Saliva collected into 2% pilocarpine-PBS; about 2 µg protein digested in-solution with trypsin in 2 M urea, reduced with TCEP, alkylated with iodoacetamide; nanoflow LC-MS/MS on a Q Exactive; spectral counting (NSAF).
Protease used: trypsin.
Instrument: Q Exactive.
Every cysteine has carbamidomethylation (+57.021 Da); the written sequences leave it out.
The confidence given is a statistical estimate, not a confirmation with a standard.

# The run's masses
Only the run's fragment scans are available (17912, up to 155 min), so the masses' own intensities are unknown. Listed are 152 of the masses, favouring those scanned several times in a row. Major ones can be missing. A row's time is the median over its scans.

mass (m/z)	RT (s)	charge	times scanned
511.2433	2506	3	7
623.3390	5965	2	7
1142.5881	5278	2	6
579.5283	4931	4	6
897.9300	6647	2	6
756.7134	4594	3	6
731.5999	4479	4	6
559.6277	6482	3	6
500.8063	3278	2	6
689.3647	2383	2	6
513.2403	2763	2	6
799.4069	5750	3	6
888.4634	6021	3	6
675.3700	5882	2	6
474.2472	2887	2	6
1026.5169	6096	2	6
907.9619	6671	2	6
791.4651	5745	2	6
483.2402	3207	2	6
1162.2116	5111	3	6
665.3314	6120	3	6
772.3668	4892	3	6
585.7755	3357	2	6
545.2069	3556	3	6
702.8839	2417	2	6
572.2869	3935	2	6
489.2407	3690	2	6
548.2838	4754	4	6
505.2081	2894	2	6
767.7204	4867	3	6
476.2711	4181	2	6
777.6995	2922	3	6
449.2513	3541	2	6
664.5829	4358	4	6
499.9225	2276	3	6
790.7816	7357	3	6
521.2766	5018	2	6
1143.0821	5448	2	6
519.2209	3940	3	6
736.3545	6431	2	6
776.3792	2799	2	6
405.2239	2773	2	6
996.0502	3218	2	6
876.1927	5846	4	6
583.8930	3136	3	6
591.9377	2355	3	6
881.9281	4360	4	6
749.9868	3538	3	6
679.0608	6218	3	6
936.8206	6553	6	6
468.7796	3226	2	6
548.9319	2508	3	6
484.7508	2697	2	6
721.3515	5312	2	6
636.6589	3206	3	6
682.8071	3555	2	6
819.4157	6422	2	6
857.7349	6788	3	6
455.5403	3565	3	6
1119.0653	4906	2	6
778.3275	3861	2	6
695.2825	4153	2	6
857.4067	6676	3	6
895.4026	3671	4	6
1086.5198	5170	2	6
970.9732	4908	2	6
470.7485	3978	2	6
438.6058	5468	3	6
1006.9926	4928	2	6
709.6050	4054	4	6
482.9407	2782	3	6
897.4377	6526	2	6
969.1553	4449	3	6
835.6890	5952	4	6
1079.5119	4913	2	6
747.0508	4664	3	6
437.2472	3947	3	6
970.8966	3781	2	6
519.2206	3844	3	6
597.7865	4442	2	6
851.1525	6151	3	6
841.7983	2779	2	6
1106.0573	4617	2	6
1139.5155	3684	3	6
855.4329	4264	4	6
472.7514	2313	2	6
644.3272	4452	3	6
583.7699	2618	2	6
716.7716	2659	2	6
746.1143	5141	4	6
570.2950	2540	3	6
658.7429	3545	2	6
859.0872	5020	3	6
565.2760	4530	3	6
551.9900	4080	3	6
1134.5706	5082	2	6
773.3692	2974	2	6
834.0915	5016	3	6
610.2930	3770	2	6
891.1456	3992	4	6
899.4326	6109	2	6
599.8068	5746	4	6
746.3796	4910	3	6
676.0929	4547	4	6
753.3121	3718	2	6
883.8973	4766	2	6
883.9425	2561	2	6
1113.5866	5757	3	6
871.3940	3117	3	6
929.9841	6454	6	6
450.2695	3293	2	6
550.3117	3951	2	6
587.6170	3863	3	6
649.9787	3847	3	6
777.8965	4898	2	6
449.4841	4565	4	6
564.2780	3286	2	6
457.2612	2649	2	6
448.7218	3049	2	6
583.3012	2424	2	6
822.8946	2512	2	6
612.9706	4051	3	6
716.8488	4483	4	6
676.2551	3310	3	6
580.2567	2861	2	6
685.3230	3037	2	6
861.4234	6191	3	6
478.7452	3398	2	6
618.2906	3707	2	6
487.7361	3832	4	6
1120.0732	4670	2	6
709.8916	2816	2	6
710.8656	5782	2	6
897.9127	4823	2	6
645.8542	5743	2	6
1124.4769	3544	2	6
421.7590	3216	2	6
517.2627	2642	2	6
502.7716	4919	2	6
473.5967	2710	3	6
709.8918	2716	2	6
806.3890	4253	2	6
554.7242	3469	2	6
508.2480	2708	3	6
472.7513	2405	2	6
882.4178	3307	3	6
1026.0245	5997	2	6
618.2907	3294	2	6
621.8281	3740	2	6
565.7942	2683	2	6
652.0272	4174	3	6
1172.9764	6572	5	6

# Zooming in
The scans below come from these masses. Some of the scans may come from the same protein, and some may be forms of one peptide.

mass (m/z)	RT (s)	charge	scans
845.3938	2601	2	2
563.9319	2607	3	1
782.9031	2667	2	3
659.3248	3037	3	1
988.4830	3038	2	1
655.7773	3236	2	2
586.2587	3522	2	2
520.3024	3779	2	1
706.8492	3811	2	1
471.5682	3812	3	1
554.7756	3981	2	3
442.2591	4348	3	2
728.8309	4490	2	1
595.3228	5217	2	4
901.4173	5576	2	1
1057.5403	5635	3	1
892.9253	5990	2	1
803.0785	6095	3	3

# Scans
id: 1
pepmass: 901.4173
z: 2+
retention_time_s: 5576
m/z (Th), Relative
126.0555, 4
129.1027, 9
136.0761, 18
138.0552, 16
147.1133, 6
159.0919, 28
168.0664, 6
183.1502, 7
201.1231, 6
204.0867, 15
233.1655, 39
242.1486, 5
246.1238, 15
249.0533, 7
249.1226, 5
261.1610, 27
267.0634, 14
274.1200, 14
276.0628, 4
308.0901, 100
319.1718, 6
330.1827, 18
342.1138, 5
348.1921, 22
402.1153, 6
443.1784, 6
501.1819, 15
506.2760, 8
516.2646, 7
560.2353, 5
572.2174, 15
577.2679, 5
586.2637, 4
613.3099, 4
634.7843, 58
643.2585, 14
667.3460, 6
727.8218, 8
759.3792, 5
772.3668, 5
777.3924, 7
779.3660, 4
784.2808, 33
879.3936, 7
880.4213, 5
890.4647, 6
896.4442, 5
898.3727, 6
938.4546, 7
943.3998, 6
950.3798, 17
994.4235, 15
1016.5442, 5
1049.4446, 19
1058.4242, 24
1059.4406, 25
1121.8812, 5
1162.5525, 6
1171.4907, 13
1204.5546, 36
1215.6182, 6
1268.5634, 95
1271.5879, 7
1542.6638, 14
Identified fragments:
319.1718	y3
943.3998	y9
1058.4242	y10
1171.4907	y11
586.2637	y11^2
1268.5634	y12
634.7843	y12^2
727.8218	y13^2
261.1610	b2
348.1921	b3
879.3936	y9-64
994.4235	y10-64
330.1827	b3-18
516.2646	b4-18
613.3099	b5-18
233.1655	a2
159.0919	imm. W
Assignment: FISWPLN(+0.98)GDM(+15.99)ASFGSR
Estimated confidence: 90%
Source protein: Glutathione S-transferase (8040897, B7QGH2)

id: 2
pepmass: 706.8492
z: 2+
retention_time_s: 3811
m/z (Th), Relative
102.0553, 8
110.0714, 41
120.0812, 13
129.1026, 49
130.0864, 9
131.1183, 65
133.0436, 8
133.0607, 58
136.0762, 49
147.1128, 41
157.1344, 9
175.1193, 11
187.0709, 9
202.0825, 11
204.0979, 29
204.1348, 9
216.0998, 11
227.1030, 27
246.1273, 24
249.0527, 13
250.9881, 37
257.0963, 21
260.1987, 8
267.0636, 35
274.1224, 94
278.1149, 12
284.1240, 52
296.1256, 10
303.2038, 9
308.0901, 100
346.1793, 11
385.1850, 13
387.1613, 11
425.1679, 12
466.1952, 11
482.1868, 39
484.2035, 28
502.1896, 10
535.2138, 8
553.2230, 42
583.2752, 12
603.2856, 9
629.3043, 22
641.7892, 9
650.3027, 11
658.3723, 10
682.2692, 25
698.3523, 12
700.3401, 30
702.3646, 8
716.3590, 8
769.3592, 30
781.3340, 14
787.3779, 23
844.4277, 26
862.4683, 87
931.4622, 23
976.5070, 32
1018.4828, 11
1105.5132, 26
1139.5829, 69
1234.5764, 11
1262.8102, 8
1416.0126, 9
Identified fragments:
147.1128	y1
260.1987	y2
862.4683	y7
976.5070	y8
1139.5829	y9
650.3027	y10^2
274.1224	b2
129.1026	y1-18
130.0864	y1-17
641.7892	y10-17^2
246.1273	a2
716.3590	int PDFDKL
120.0812	imm. F
133.0436	imm. C(cam)
136.0762	imm. Y
Assignment: LCYNPDFDKLK
Estimated confidence: 99%
Source protein: Glutathione S-transferase (8040897, B7QGH2)

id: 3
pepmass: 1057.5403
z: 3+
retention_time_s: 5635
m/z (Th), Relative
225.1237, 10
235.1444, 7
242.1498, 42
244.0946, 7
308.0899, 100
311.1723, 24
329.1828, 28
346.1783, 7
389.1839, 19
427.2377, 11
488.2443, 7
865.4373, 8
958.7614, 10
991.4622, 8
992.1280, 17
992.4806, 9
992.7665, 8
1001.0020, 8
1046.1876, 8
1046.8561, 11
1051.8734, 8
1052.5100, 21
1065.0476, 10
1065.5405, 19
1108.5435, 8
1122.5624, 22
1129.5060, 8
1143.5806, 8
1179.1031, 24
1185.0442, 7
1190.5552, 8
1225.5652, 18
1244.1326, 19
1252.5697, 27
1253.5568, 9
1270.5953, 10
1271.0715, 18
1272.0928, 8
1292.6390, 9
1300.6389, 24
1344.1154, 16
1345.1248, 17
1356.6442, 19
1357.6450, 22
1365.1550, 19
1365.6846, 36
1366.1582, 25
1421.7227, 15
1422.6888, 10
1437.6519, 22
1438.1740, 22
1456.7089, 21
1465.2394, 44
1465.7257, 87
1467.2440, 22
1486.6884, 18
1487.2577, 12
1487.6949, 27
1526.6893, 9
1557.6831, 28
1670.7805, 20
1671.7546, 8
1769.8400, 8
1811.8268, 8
Identified fragments:
1001.0020	y17^2
1065.0476	y18^2
1122.5624	y19^2
1179.1031	y20^2
1300.6389	y22^2
1365.1550	y23^2
1421.7227	y24^2
1465.2394	y25^2
242.1498	b2
329.1828	b3
1356.6442	y23-17^2
1456.7089	y25-17^2
225.1237	b2-17
311.1723	b3-18
1051.8734	p-17^3
1065.5405	y18^2 M+1
Assignment: IQSIENELDQVQEQLSQANNKLEEKDK
Estimated confidence: 90%
Source protein: Putative tropomyosin (A0A4D5RAX6)

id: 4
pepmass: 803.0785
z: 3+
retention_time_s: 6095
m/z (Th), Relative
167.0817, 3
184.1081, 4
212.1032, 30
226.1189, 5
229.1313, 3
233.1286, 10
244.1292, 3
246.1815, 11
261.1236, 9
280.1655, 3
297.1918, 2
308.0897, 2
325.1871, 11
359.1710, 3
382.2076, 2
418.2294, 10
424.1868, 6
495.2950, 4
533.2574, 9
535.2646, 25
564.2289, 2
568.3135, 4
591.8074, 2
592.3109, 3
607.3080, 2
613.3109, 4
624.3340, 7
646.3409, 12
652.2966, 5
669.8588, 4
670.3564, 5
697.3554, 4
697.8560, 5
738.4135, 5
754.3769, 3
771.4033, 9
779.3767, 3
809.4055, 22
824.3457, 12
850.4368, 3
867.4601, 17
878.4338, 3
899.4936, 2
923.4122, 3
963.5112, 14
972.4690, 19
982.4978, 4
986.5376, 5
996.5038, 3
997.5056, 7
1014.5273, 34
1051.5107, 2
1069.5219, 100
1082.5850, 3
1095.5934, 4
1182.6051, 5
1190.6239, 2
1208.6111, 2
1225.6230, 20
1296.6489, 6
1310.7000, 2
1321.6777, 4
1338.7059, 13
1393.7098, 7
Identified fragments:
246.1815	y2
418.2294	y4
533.2574	y5
646.3409	y6
809.4055	y7
972.4690	y8
1069.5219	y9
535.2646	y9^2
1182.6051	y10
591.8074	y10^2
1296.6489	y11
1393.7098	y12
697.3554	y12^2
244.1292	b2
568.3135	b5
738.4135	b7
867.4601	b8
1014.5273	b9
1225.6230	b11
613.3109	b11^2
1338.7059	b12
669.8588	b12^2
1051.5107	y9-18
226.1189	b2-18
850.4368	b8-17
997.5056	b9-17
1321.6777	b12-17
986.5376	a9
184.1081	int PN-28
212.1032	int PN
233.1286	int PY-28
261.1236	int PY
325.1871	int PNL
359.1710	int FPN
382.2076	int PNLG
424.1868	int PYY
495.2950	int PNLGL
624.3340	int PNLGLE
652.2966	int PYYLD
592.3109	y10^2 M+1
670.3564	b12^2 M+1
697.8560	y12^2 M+1
Assignment: DKPNLGLEFPNLPYYLDGDVK
Estimated confidence: 99%
Source protein: Glutathione S-transferase (8040897, B7QGH2)

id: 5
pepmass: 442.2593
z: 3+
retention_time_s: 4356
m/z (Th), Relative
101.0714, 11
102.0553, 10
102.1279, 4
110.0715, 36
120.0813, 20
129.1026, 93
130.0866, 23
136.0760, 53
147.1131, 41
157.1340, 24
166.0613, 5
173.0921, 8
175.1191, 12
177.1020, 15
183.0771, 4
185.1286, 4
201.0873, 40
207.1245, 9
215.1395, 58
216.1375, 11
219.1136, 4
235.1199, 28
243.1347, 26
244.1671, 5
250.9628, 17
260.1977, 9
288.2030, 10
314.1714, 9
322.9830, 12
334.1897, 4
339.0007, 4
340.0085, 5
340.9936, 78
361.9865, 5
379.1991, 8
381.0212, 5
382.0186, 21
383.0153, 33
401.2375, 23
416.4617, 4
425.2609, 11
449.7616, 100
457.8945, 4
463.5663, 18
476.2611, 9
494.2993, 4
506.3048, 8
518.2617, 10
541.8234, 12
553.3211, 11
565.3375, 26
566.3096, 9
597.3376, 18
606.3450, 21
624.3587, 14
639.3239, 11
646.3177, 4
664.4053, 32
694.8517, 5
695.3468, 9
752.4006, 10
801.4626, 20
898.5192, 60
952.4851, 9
Identified fragments:
147.1131	y1
260.1977	y2
494.2993	y4
565.3375	y5
664.4053	y6
801.4626	y7
401.2375	y7^2
898.5192	y8
449.7616	y8^2
506.3048	y9^2
541.8234	y10^2
606.3450	y11^2
243.1347	b2
314.1714	b3
129.1026	y1-18
130.0866	y1-17
597.3376	y11-18^2
215.1395	a2
157.1340	int AL-28
173.0921	int EA-28
183.0771	int EA-18
185.1286	int AL
201.0873	int EA
207.1245	int PH-28
235.1199	int PH
334.1897	int PHV
476.2611	int PHVAA
639.3239	int PHVAAY
102.0553	imm. E
110.0715	imm. H
136.0760	imm. Y
Assignment: IEALPHVAAYLK
Estimated confidence: 99%
Source protein: Glutathione S-transferase (8040897, B7QGH2)
Further peaks fit a co-eluting peptide: SKYPCHQELAQHLR (4+), giving y1 175.1191, y2 288.2030, b3 379.1991, y3 425.2609, y4 553.3211, y5 624.3587

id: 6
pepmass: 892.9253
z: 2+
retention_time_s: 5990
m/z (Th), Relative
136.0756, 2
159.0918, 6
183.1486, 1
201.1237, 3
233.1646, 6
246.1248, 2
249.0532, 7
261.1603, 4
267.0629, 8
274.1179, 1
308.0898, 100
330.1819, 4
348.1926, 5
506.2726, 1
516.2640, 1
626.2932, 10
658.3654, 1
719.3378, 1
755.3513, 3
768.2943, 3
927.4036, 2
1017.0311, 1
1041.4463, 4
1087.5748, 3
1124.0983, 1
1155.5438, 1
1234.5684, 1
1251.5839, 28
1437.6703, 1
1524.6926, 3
Compared with scan 1, the neutral mass is about 16.98 Da lighter. Shared peaks include scan 1's b2 and b3. Shifted by that mass, divided by the ion's charge: scan 1's y10 to 1041.4463, y12 to 1251.5839, y12^2 to 626.2932, y13^2 to 719.3378.
Identified fragments:
755.3513	y7
927.4036	y9
1041.4463	y10
1251.5839	y12
626.2932	y12^2
1437.6703	y13
719.3378	y13^2
1524.6926	y14
261.1603	b2
348.1926	b3
1234.5684	y12-17
330.1819	b3-18
516.2640	b4-18
233.1646	a2
159.0918	imm. W
Assignment: FISWPLNGDMASFGSR
Estimated confidence: 90%
Source protein: Glutathione S-transferase (8040897, B7QGH2)

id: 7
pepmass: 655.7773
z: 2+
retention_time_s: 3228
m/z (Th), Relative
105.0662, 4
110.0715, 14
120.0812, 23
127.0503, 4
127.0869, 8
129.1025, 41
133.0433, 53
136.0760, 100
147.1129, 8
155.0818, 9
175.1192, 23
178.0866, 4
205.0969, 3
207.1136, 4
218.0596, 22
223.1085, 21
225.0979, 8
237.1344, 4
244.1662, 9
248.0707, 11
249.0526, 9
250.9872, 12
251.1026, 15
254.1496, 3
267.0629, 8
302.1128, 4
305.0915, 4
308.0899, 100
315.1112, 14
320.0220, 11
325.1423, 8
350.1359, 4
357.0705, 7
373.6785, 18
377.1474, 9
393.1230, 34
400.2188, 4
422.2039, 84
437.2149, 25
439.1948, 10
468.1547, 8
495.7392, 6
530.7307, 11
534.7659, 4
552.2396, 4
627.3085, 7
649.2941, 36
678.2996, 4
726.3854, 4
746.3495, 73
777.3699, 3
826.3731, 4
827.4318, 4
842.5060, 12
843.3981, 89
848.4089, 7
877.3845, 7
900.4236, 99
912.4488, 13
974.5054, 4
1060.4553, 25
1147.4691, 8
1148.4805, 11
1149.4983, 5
Identified fragments:
175.1192	y1
437.2149	y3
552.2396	y4
649.2941	y5
746.3495	y6
373.6785	y6^2
843.3981	y7
422.2039	y7^2
900.4236	y8
1060.4553	y9
530.7307	y9^2
251.1026	b2
468.1547	b4
826.3731	y7-17
393.1230	b3-18
223.1085	a2
127.0869	int GP-28
155.0818	int GP
218.0596	int CG
248.0707	int SC
305.0915	int SCG
315.1112	int CGP
120.0812	imm. F
133.0433	imm. C(cam)
136.0760	imm. Y
Assignment: YSCGPPPDFDR
Estimated confidence: 99%
Source protein: Glutathione S-transferase (8040897, B7QGH2)

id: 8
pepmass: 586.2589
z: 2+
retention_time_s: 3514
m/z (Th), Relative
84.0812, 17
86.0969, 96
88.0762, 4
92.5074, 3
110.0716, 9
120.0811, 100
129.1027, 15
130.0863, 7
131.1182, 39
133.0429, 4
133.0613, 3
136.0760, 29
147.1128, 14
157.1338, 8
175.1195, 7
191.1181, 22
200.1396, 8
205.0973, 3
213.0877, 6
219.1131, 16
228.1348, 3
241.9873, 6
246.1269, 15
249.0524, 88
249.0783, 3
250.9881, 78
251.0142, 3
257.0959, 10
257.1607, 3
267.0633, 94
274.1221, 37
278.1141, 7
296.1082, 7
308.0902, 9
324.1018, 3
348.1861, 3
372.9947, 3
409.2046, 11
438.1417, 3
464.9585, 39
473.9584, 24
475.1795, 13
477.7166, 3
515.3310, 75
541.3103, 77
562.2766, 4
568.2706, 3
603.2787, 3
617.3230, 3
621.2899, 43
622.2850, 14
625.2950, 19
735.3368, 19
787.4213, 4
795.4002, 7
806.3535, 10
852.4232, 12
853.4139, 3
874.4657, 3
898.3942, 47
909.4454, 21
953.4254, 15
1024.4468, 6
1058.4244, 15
Relative to scan 2, the neutral mass is about 241.18 Da lighter. Recurring here: that scan's b2 and y1. Moved by the same mass: scan 2's y7 to 621.2899 (y5 here), y8 to 735.3368 (y6 here), y9 to 898.3942 (y7 here).
Identified fragments:
147.1128	y1
409.2046	y3
621.2899	y5
735.3368	y6
898.3942	y7
1058.4244	y8
274.1221	b2
129.1027	y1-18
130.0863	y1-17
603.2787	y5-18
246.1269	a2
438.1417	int CYN
475.1795	int PDFD
84.0812	imm. K-17
86.0969	imm. L/I
120.0811	imm. F
133.0429	imm. C(cam)
136.0760	imm. Y
Assignment: LCYNPDFDK
Estimated confidence: 99%
Source protein: Glutathione S-transferase (8040897, B7QGH2)

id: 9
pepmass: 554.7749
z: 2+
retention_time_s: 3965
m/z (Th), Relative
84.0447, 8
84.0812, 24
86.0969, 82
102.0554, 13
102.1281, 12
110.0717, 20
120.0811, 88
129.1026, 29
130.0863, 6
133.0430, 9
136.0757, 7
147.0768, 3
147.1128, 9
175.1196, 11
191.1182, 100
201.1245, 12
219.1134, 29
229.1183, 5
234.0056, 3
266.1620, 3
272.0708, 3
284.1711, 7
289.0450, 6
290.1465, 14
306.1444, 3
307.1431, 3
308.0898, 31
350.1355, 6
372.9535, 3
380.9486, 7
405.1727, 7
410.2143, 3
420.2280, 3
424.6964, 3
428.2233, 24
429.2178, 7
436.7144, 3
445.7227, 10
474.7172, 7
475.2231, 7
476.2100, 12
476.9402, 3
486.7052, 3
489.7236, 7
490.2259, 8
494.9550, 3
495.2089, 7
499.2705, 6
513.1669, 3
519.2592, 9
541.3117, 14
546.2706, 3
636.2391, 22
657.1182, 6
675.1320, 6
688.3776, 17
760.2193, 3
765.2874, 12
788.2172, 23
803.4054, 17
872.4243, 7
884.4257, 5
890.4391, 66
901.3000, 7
Identified fragments:
147.1128	y1
284.1711	y2
428.2233	y4
541.3117	y5
688.3776	y6
803.4054	y7
890.4391	y8
445.7227	y8^2
519.2592	y9^2
219.1134	b2
306.1444	b3
129.1026	y1-18
130.0863	y1-17
266.1620	y2-18
410.2143	y4-18
872.4243	y8-18
436.7144	y8-18^2
191.1182	a2
350.1355	int FSD
84.0812	imm. K-17
86.0969	imm. L/I
110.0717	imm. H
120.0811	imm. F
Assignment: AFSDFLGSHK
Estimated confidence: 99%
Source protein: Glutathione S-transferase (8040897, B7QGH2)

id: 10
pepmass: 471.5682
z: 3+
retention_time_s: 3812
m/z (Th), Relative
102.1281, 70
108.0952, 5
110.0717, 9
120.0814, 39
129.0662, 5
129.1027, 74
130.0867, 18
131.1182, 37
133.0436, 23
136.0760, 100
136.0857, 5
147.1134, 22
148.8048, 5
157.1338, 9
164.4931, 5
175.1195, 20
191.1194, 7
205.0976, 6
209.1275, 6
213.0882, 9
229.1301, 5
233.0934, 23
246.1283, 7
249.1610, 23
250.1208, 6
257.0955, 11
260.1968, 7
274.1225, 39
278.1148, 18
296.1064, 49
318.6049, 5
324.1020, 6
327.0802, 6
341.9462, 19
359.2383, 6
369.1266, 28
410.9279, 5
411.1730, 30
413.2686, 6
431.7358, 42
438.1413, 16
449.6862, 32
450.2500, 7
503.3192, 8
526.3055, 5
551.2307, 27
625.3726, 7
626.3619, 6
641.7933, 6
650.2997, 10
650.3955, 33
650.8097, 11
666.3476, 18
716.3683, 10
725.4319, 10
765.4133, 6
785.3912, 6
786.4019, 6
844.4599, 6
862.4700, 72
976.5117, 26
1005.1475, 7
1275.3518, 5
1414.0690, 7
The same neutral mass as scan 2, at another charge and at about the same time. The peaks in common include that scan's b2, y1, y2, y7, y8 and y10^2.
Identified fragments:
147.1134	y1
260.1968	y2
503.3192	y4
650.3955	y5
765.4133	y6
862.4700	y7
431.7358	y7^2
976.5117	y8
650.2997	y10^2
274.1225	b2
551.2307	b4
129.1027	y1-18
130.0867	y1-17
844.4599	y7-18
641.7933	y10-17^2
246.1283	a2
213.0882	int PD
250.1208	int YN-28
278.1148	int YN
296.1064	int CY-28
324.1020	int CY
120.0814	imm. F
133.0436	imm. C(cam)
136.0760	imm. Y
Assignment: LCYNPDFDKLK
Estimated confidence: 99%
Source protein: Glutathione S-transferase (8040897, B7QGH2)

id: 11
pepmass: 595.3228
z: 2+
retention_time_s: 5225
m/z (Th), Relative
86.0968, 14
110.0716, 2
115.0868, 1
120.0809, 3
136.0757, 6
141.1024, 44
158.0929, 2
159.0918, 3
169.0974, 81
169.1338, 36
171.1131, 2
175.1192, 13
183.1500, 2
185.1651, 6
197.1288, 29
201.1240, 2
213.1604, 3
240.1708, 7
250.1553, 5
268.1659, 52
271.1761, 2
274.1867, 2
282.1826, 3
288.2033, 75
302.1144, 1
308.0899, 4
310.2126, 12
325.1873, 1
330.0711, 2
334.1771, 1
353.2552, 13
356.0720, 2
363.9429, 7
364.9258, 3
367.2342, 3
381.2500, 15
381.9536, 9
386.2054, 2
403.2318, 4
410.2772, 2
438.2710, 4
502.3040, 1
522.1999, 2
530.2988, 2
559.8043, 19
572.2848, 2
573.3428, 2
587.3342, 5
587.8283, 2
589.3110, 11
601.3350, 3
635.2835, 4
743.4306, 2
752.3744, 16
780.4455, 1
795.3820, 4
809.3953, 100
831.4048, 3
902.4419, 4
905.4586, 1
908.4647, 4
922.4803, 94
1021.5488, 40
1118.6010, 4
Identified fragments:
175.1192	y1
288.2033	y2
403.2318	y3
589.3110	y4
752.3744	y5
809.3953	y6
922.4803	y7
1021.5488	y8
1118.6010	y9
559.8043	y9^2
169.0974	b2
268.1659	b3
381.2500	b4
438.2710	b5
601.3350	b6
902.4419	b8
158.0929	y1-17
271.1761	y2-17
386.2054	y3-17
572.2848	y4-17
905.4586	y7-17
250.1553	b3-18
141.1024	a2
240.1708	a3
353.2552	a4
410.2772	a5
573.3428	a6
169.1338	int PV-28
171.1131	int LG
185.1651	int VL-28
197.1288	int PV
213.1604	int VL
302.1144	int WD
310.2126	int PVL
334.1771	int LGY
367.2342	int PVLG
522.1999	int GYWD
530.2988	int PVLGY
86.0968	imm. L/I
136.0757	imm. Y
159.0918	imm. W
Assignment: APVLGYWDIR
Estimated confidence: 99%
Source protein: Glutathione S-transferase (8040897, B7QGH2)

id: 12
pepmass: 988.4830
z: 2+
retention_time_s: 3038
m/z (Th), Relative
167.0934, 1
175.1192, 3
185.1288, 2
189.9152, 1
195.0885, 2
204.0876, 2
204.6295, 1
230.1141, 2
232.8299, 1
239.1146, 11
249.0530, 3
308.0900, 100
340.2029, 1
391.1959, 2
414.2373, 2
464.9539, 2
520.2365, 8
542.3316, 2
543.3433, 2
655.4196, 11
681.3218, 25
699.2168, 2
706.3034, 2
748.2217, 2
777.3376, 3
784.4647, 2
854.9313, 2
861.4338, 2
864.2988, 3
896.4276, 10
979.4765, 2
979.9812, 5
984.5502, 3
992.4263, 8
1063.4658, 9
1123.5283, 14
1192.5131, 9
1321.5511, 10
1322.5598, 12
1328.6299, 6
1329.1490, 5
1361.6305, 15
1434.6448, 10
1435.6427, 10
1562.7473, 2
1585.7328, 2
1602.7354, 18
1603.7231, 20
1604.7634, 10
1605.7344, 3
Identified fragments:
175.1192	y1
391.1959	y3
520.2365	y4
706.3034	y6
777.3376	y7
992.4263	y9
1063.4658	y10
1192.5131	y11
1321.5511	y12
1434.6448	y13
1562.7473	y14
896.4276	y16^2
185.1288	b2
414.2373	b4
542.3316	b5
655.4196	b6
784.4647	b7
984.5502	b9
979.4765	p-18^2
979.9812	p-17^2
1322.5598	y12 M+1
1435.6427	y13 M+1
Assignment: IATQKLEEASQAADESER
Estimated confidence: 99%
Source protein: Putative tropomyosin (A0A4D5RAX6)

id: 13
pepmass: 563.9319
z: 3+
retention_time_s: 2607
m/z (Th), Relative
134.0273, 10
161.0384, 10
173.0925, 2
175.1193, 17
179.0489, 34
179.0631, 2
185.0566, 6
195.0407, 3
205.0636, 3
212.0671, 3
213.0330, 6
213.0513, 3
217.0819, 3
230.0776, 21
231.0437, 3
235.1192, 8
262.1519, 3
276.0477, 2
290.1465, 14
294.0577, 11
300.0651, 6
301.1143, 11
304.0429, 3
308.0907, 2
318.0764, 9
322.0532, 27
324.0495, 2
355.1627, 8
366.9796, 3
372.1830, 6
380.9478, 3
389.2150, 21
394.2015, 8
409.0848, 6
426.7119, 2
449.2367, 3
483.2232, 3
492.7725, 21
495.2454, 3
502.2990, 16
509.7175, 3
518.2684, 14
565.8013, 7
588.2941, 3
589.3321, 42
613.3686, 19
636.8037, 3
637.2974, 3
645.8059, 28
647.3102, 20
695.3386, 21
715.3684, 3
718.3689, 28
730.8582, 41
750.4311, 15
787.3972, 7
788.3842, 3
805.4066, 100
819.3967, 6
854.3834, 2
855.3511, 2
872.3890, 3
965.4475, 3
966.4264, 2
Identified fragments:
175.1193	y1
262.1519	y2
518.2684	y4
647.3102	y5
819.3967	y7
588.2941	y10^2
645.8059	y11^2
695.3386	y12^2
730.8582	y13^2
230.0776	b2
301.1143	b3
636.8037	y11-18^2
637.2974	y11-17^2
212.0671	b2-18
213.0513	b2-17
Assignment: DNAVDRAETAEQQSR
Estimated confidence: 99%
Source protein: Putative tropomyosin (A0A4D5RAX6)

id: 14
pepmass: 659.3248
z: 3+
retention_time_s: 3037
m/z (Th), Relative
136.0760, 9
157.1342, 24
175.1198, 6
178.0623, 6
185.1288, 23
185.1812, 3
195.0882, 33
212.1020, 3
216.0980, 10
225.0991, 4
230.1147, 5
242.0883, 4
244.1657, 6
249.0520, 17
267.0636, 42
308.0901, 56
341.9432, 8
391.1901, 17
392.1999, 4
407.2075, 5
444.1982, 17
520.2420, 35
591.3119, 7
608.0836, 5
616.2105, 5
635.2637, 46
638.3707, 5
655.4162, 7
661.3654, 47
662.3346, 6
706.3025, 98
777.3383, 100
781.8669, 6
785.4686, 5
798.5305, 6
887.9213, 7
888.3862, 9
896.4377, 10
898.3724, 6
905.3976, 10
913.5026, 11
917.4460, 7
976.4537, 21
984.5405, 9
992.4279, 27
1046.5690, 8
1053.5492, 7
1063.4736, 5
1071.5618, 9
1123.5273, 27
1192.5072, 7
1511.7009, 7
Same neutral mass as scan 12, at another charge and at about the same time. The peaks in common include that scan's y1, y3, y4, y6, y7, y9, y10 and y11.
Identified fragments:
175.1198	y1
391.1901	y3
520.2420	y4
635.2637	y5
706.3025	y6
777.3383	y7
905.3976	y8
992.4279	y9
1063.4736	y10
1192.5072	y11
781.8669	y14^2
185.1288	b2
655.4162	b6
913.5026	b8
984.5405	b9
1071.5618	b10
444.1982	y8-18^2
887.9213	y16-17^2
1053.5492	b10-18
591.3119	b11-18^2
157.1342	a2
212.1020	int TQ-18
216.0980	int SQ
230.1147	int TQ
Assignment: IATQKLEEASQAADESER
Estimated confidence: 99%
Source protein: Putative tropomyosin (A0A4D5RAX6)

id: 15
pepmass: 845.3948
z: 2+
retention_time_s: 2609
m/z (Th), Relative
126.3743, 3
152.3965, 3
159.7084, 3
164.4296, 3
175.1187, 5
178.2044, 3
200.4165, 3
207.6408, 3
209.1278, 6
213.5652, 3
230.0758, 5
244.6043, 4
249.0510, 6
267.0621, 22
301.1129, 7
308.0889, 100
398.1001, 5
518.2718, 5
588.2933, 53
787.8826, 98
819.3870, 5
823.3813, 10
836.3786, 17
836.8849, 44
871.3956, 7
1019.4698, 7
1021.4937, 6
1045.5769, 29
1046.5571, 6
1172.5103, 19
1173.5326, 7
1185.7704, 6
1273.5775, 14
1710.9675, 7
The same neutral mass as scan 13, in a different charge state and at about the same time. The peaks in common include scan 13's b2, b3, y1, y4, y7 and y10^2.
Identified fragments:
175.1187	y1
518.2718	y4
819.3870	y7
1019.4698	y9
588.2933	y10^2
787.8826	y14^2
230.0758	b2
301.1129	b3
871.3956	b8
1172.5103	b11
1273.5775	y11-17
836.3786	p-18^2
836.8849	p-17^2
Assignment: DNAVDRAETAEQQSR
Estimated confidence: 99%
Source protein: Putative tropomyosin (A0A4D5RAX6)

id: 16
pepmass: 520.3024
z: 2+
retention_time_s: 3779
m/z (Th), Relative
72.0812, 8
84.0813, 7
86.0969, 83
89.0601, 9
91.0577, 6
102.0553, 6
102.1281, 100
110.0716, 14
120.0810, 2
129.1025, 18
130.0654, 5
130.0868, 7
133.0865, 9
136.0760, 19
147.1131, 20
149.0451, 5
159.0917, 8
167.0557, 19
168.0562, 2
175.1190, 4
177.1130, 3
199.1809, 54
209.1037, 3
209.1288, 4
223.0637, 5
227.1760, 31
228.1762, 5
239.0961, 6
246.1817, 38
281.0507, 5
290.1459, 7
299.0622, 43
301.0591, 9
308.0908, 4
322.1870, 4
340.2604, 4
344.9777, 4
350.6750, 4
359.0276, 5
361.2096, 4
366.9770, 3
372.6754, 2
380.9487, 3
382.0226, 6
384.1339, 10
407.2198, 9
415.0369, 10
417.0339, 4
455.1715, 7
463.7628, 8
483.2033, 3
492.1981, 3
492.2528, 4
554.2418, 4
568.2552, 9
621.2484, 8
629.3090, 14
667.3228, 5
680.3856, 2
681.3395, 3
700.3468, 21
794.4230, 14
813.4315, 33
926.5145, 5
Identified fragments:
147.1131	y1
246.1817	y2
361.2096	y3
492.2528	y4
629.3090	y5
700.3468	y6
350.6750	y6^2
813.4315	y7
407.2198	y7^2
926.5145	y8
463.7628	y8^2
227.1760	b2
340.2604	b3
794.4230	b7
129.1025	y1-18
130.0868	y1-17
199.1809	a2
209.1037	int AH
322.1870	int LAH
384.1339	int HMD
455.1715	int AHMD
483.2033	int HMDV
72.0812	imm. V
84.0813	imm. K-17
86.0969	imm. L/I
110.0716	imm. H
Assignment: LLLAHMDVK
Estimated confidence: 99%
Source protein: Glutathione S-transferase (8040897, B7QGH2)

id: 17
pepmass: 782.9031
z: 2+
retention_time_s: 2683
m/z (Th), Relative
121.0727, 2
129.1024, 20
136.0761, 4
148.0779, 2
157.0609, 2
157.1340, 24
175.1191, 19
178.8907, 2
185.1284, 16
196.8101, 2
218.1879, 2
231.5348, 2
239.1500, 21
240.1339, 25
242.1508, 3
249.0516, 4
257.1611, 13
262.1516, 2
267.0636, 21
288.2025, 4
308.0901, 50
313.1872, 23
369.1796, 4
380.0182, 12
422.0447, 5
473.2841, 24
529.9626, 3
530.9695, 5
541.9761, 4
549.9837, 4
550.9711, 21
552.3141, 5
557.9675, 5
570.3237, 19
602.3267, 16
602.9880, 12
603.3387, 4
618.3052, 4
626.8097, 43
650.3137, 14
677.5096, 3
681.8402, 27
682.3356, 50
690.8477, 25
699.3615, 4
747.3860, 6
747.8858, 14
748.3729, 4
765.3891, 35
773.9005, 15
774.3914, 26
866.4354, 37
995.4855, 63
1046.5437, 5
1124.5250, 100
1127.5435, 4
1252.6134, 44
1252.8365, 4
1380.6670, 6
Identified fragments:
175.1191	y1
288.2025	y2
473.2841	y4
602.3267	y5
765.3891	y6
866.4354	y7
995.4855	y8
1124.5250	y9
1252.6134	y10
626.8097	y10^2
1380.6670	y11
690.8477	y11^2
747.3860	y12^2
185.1284	b2
313.1872	b3
570.3237	b5
699.3615	b6
748.3729	y6-17
618.3052	y10-17^2
681.8402	y11-18^2
552.3141	b5-18
682.3356	b6-17
157.1340	a2
773.9005	p-18^2
774.3914	p-17^2
242.1508	int LQ
257.1611	int QK
136.0761	imm. Y
Assignment: ALQKEETYEGQIR
Estimated confidence: 99%
Source protein: Putative tropomyosin (A0A4D5RAX6)

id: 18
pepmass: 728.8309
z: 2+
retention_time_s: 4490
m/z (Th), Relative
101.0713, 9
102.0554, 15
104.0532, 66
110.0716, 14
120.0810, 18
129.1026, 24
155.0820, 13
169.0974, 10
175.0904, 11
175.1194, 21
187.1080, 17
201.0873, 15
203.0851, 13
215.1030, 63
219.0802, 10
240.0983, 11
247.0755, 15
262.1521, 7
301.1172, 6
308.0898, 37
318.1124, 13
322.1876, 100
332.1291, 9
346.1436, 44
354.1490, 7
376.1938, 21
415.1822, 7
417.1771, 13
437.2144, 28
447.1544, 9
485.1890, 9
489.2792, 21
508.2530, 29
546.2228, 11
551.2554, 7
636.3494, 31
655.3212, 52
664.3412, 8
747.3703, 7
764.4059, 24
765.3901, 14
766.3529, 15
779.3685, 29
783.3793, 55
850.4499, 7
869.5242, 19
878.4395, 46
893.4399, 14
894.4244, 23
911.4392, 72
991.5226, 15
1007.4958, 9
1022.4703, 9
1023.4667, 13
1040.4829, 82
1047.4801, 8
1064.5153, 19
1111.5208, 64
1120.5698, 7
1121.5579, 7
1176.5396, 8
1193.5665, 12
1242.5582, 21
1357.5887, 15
Identified fragments:
175.1194	y1
322.1876	y2
437.2144	y3
508.2530	y4
655.3212	y5
783.3793	y6
911.4392	y7
1040.4829	y8
1111.5208	y9
1242.5582	y10
1357.5887	y11
215.1030	b2
346.1436	b3
417.1771	b4
546.2228	b5
766.3529	y6-17
1022.4703	y8-18
187.1080	a2
175.0904	int MA-28
201.0873	int AE
203.0851	int MA
219.0802	int DM-28
247.0755	int DM
318.1124	int DMA
332.1291	int MAE
447.1544	int DMAE
101.0713	imm. Q
102.0554	imm. E
104.0532	imm. M
120.0810	imm. F
Assignment: VDMAEQQFADFR
Estimated confidence: 99%
Source protein: Glutathione S-transferase (8040897, B7QGH2)

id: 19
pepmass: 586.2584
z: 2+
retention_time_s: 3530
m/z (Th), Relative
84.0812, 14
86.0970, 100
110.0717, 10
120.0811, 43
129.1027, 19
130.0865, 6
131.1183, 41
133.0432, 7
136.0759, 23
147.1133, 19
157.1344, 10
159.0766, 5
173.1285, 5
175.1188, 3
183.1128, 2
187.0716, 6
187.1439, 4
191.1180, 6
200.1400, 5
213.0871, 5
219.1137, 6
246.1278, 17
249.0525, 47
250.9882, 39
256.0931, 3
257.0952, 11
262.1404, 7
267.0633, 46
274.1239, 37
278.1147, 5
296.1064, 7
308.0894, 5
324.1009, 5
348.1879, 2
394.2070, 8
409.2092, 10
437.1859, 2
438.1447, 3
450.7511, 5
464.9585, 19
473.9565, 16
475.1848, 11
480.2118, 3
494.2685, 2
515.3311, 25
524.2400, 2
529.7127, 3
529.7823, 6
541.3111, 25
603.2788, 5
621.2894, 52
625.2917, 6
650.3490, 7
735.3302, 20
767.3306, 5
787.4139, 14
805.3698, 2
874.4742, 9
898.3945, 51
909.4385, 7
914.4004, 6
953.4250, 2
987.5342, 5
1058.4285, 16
Same precursor as scan 8 and at about the same time. Recurring here: scan 8's b2, y1, y3, y5, y6, y7 and y8.
Identified fragments:
147.1133	y1
262.1404	y2
409.2092	y3
524.2400	y4
621.2894	y5
735.3302	y6
898.3945	y7
1058.4285	y8
529.7127	y8^2
274.1239	b2
437.1859	b3
129.1027	y1-18
130.0865	y1-17
603.2788	y5-18
246.1278	a2
213.0871	int PD
278.1147	int YN
296.1064	int CY-28
324.1009	int CY
438.1447	int CYN
475.1848	int PDFD
84.0812	imm. K-17
86.0970	imm. L/I
120.0811	imm. F
133.0432	imm. C(cam)
136.0759	imm. Y
Assignment: LCYNPDFDK
Estimated confidence: 99%
Source protein: Glutathione S-transferase (8040897, B7QGH2)

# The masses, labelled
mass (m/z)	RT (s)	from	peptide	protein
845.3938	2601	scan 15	DNAVDRAETAEQQSR	Putative tropomyosin (A0A4D5RAX6)
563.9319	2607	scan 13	DNAVDRAETAEQQSR	Putative tropomyosin (A0A4D5RAX6)
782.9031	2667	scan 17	ALQKEETYEGQIR	Putative tropomyosin (A0A4D5RAX6)
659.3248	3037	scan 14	IATQKLEEASQAADESER	Putative tropomyosin (A0A4D5RAX6)
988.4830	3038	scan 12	IATQKLEEASQAADESER	Putative tropomyosin (A0A4D5RAX6)
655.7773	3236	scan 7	YSCGPPPDFDR	Glutathione S-transferase (B7QGH2)
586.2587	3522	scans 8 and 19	LCYNPDFDK	Glutathione S-transferase (B7QGH2)
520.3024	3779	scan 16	LLLAHMDVK	Glutathione S-transferase (B7QGH2)
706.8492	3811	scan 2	LCYNPDFDKLK	Glutathione S-transferase (B7QGH2)
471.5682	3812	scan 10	LCYNPDFDKLK	Glutathione S-transferase (B7QGH2)
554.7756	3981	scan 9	AFSDFLGSHK	Glutathione S-transferase (B7QGH2)
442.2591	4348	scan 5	IEALPHVAAYLK	Glutathione S-transferase (B7QGH2)
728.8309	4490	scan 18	VDMAEQQFADFR	Glutathione S-transferase (B7QGH2)
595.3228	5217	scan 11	APVLGYWDIR	Glutathione S-transferase (B7QGH2)
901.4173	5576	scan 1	FISWPLN(+0.98)GDM(+15.99)ASFGSR	Glutathione S-transferase (B7QGH2)
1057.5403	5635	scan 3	IQSIENELDQVQEQLSQANNKLEEKDK	Putative tropomyosin (A0A4D5RAX6)
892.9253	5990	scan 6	FISWPLNGDMASFGSR	Glutathione S-transferase (B7QGH2)
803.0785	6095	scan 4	DKPNLGLEFPNLPYYLDGDVK	Glutathione S-transferase (B7QGH2)

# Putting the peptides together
- Scans 1, 2, 4, 5, 6, 7, 8, 9, 10, 11, 16, 18 and 19: 10 peptides of Glutathione S-transferase (8040897, B7QGH2). These scans cover residues 2-11, 19-27, 33-43, 49-69, 97-108, 114-124, 137-146, 188-199 and 203-218 of its 223 residues.
- Scans 3, 12, 13, 14, 15 and 17: 4 peptides of Putative tropomyosin (A0A4D5RAX6). These scans cover residues 4-18, 38-64, 96-113 and 202-214 of its 305 residues.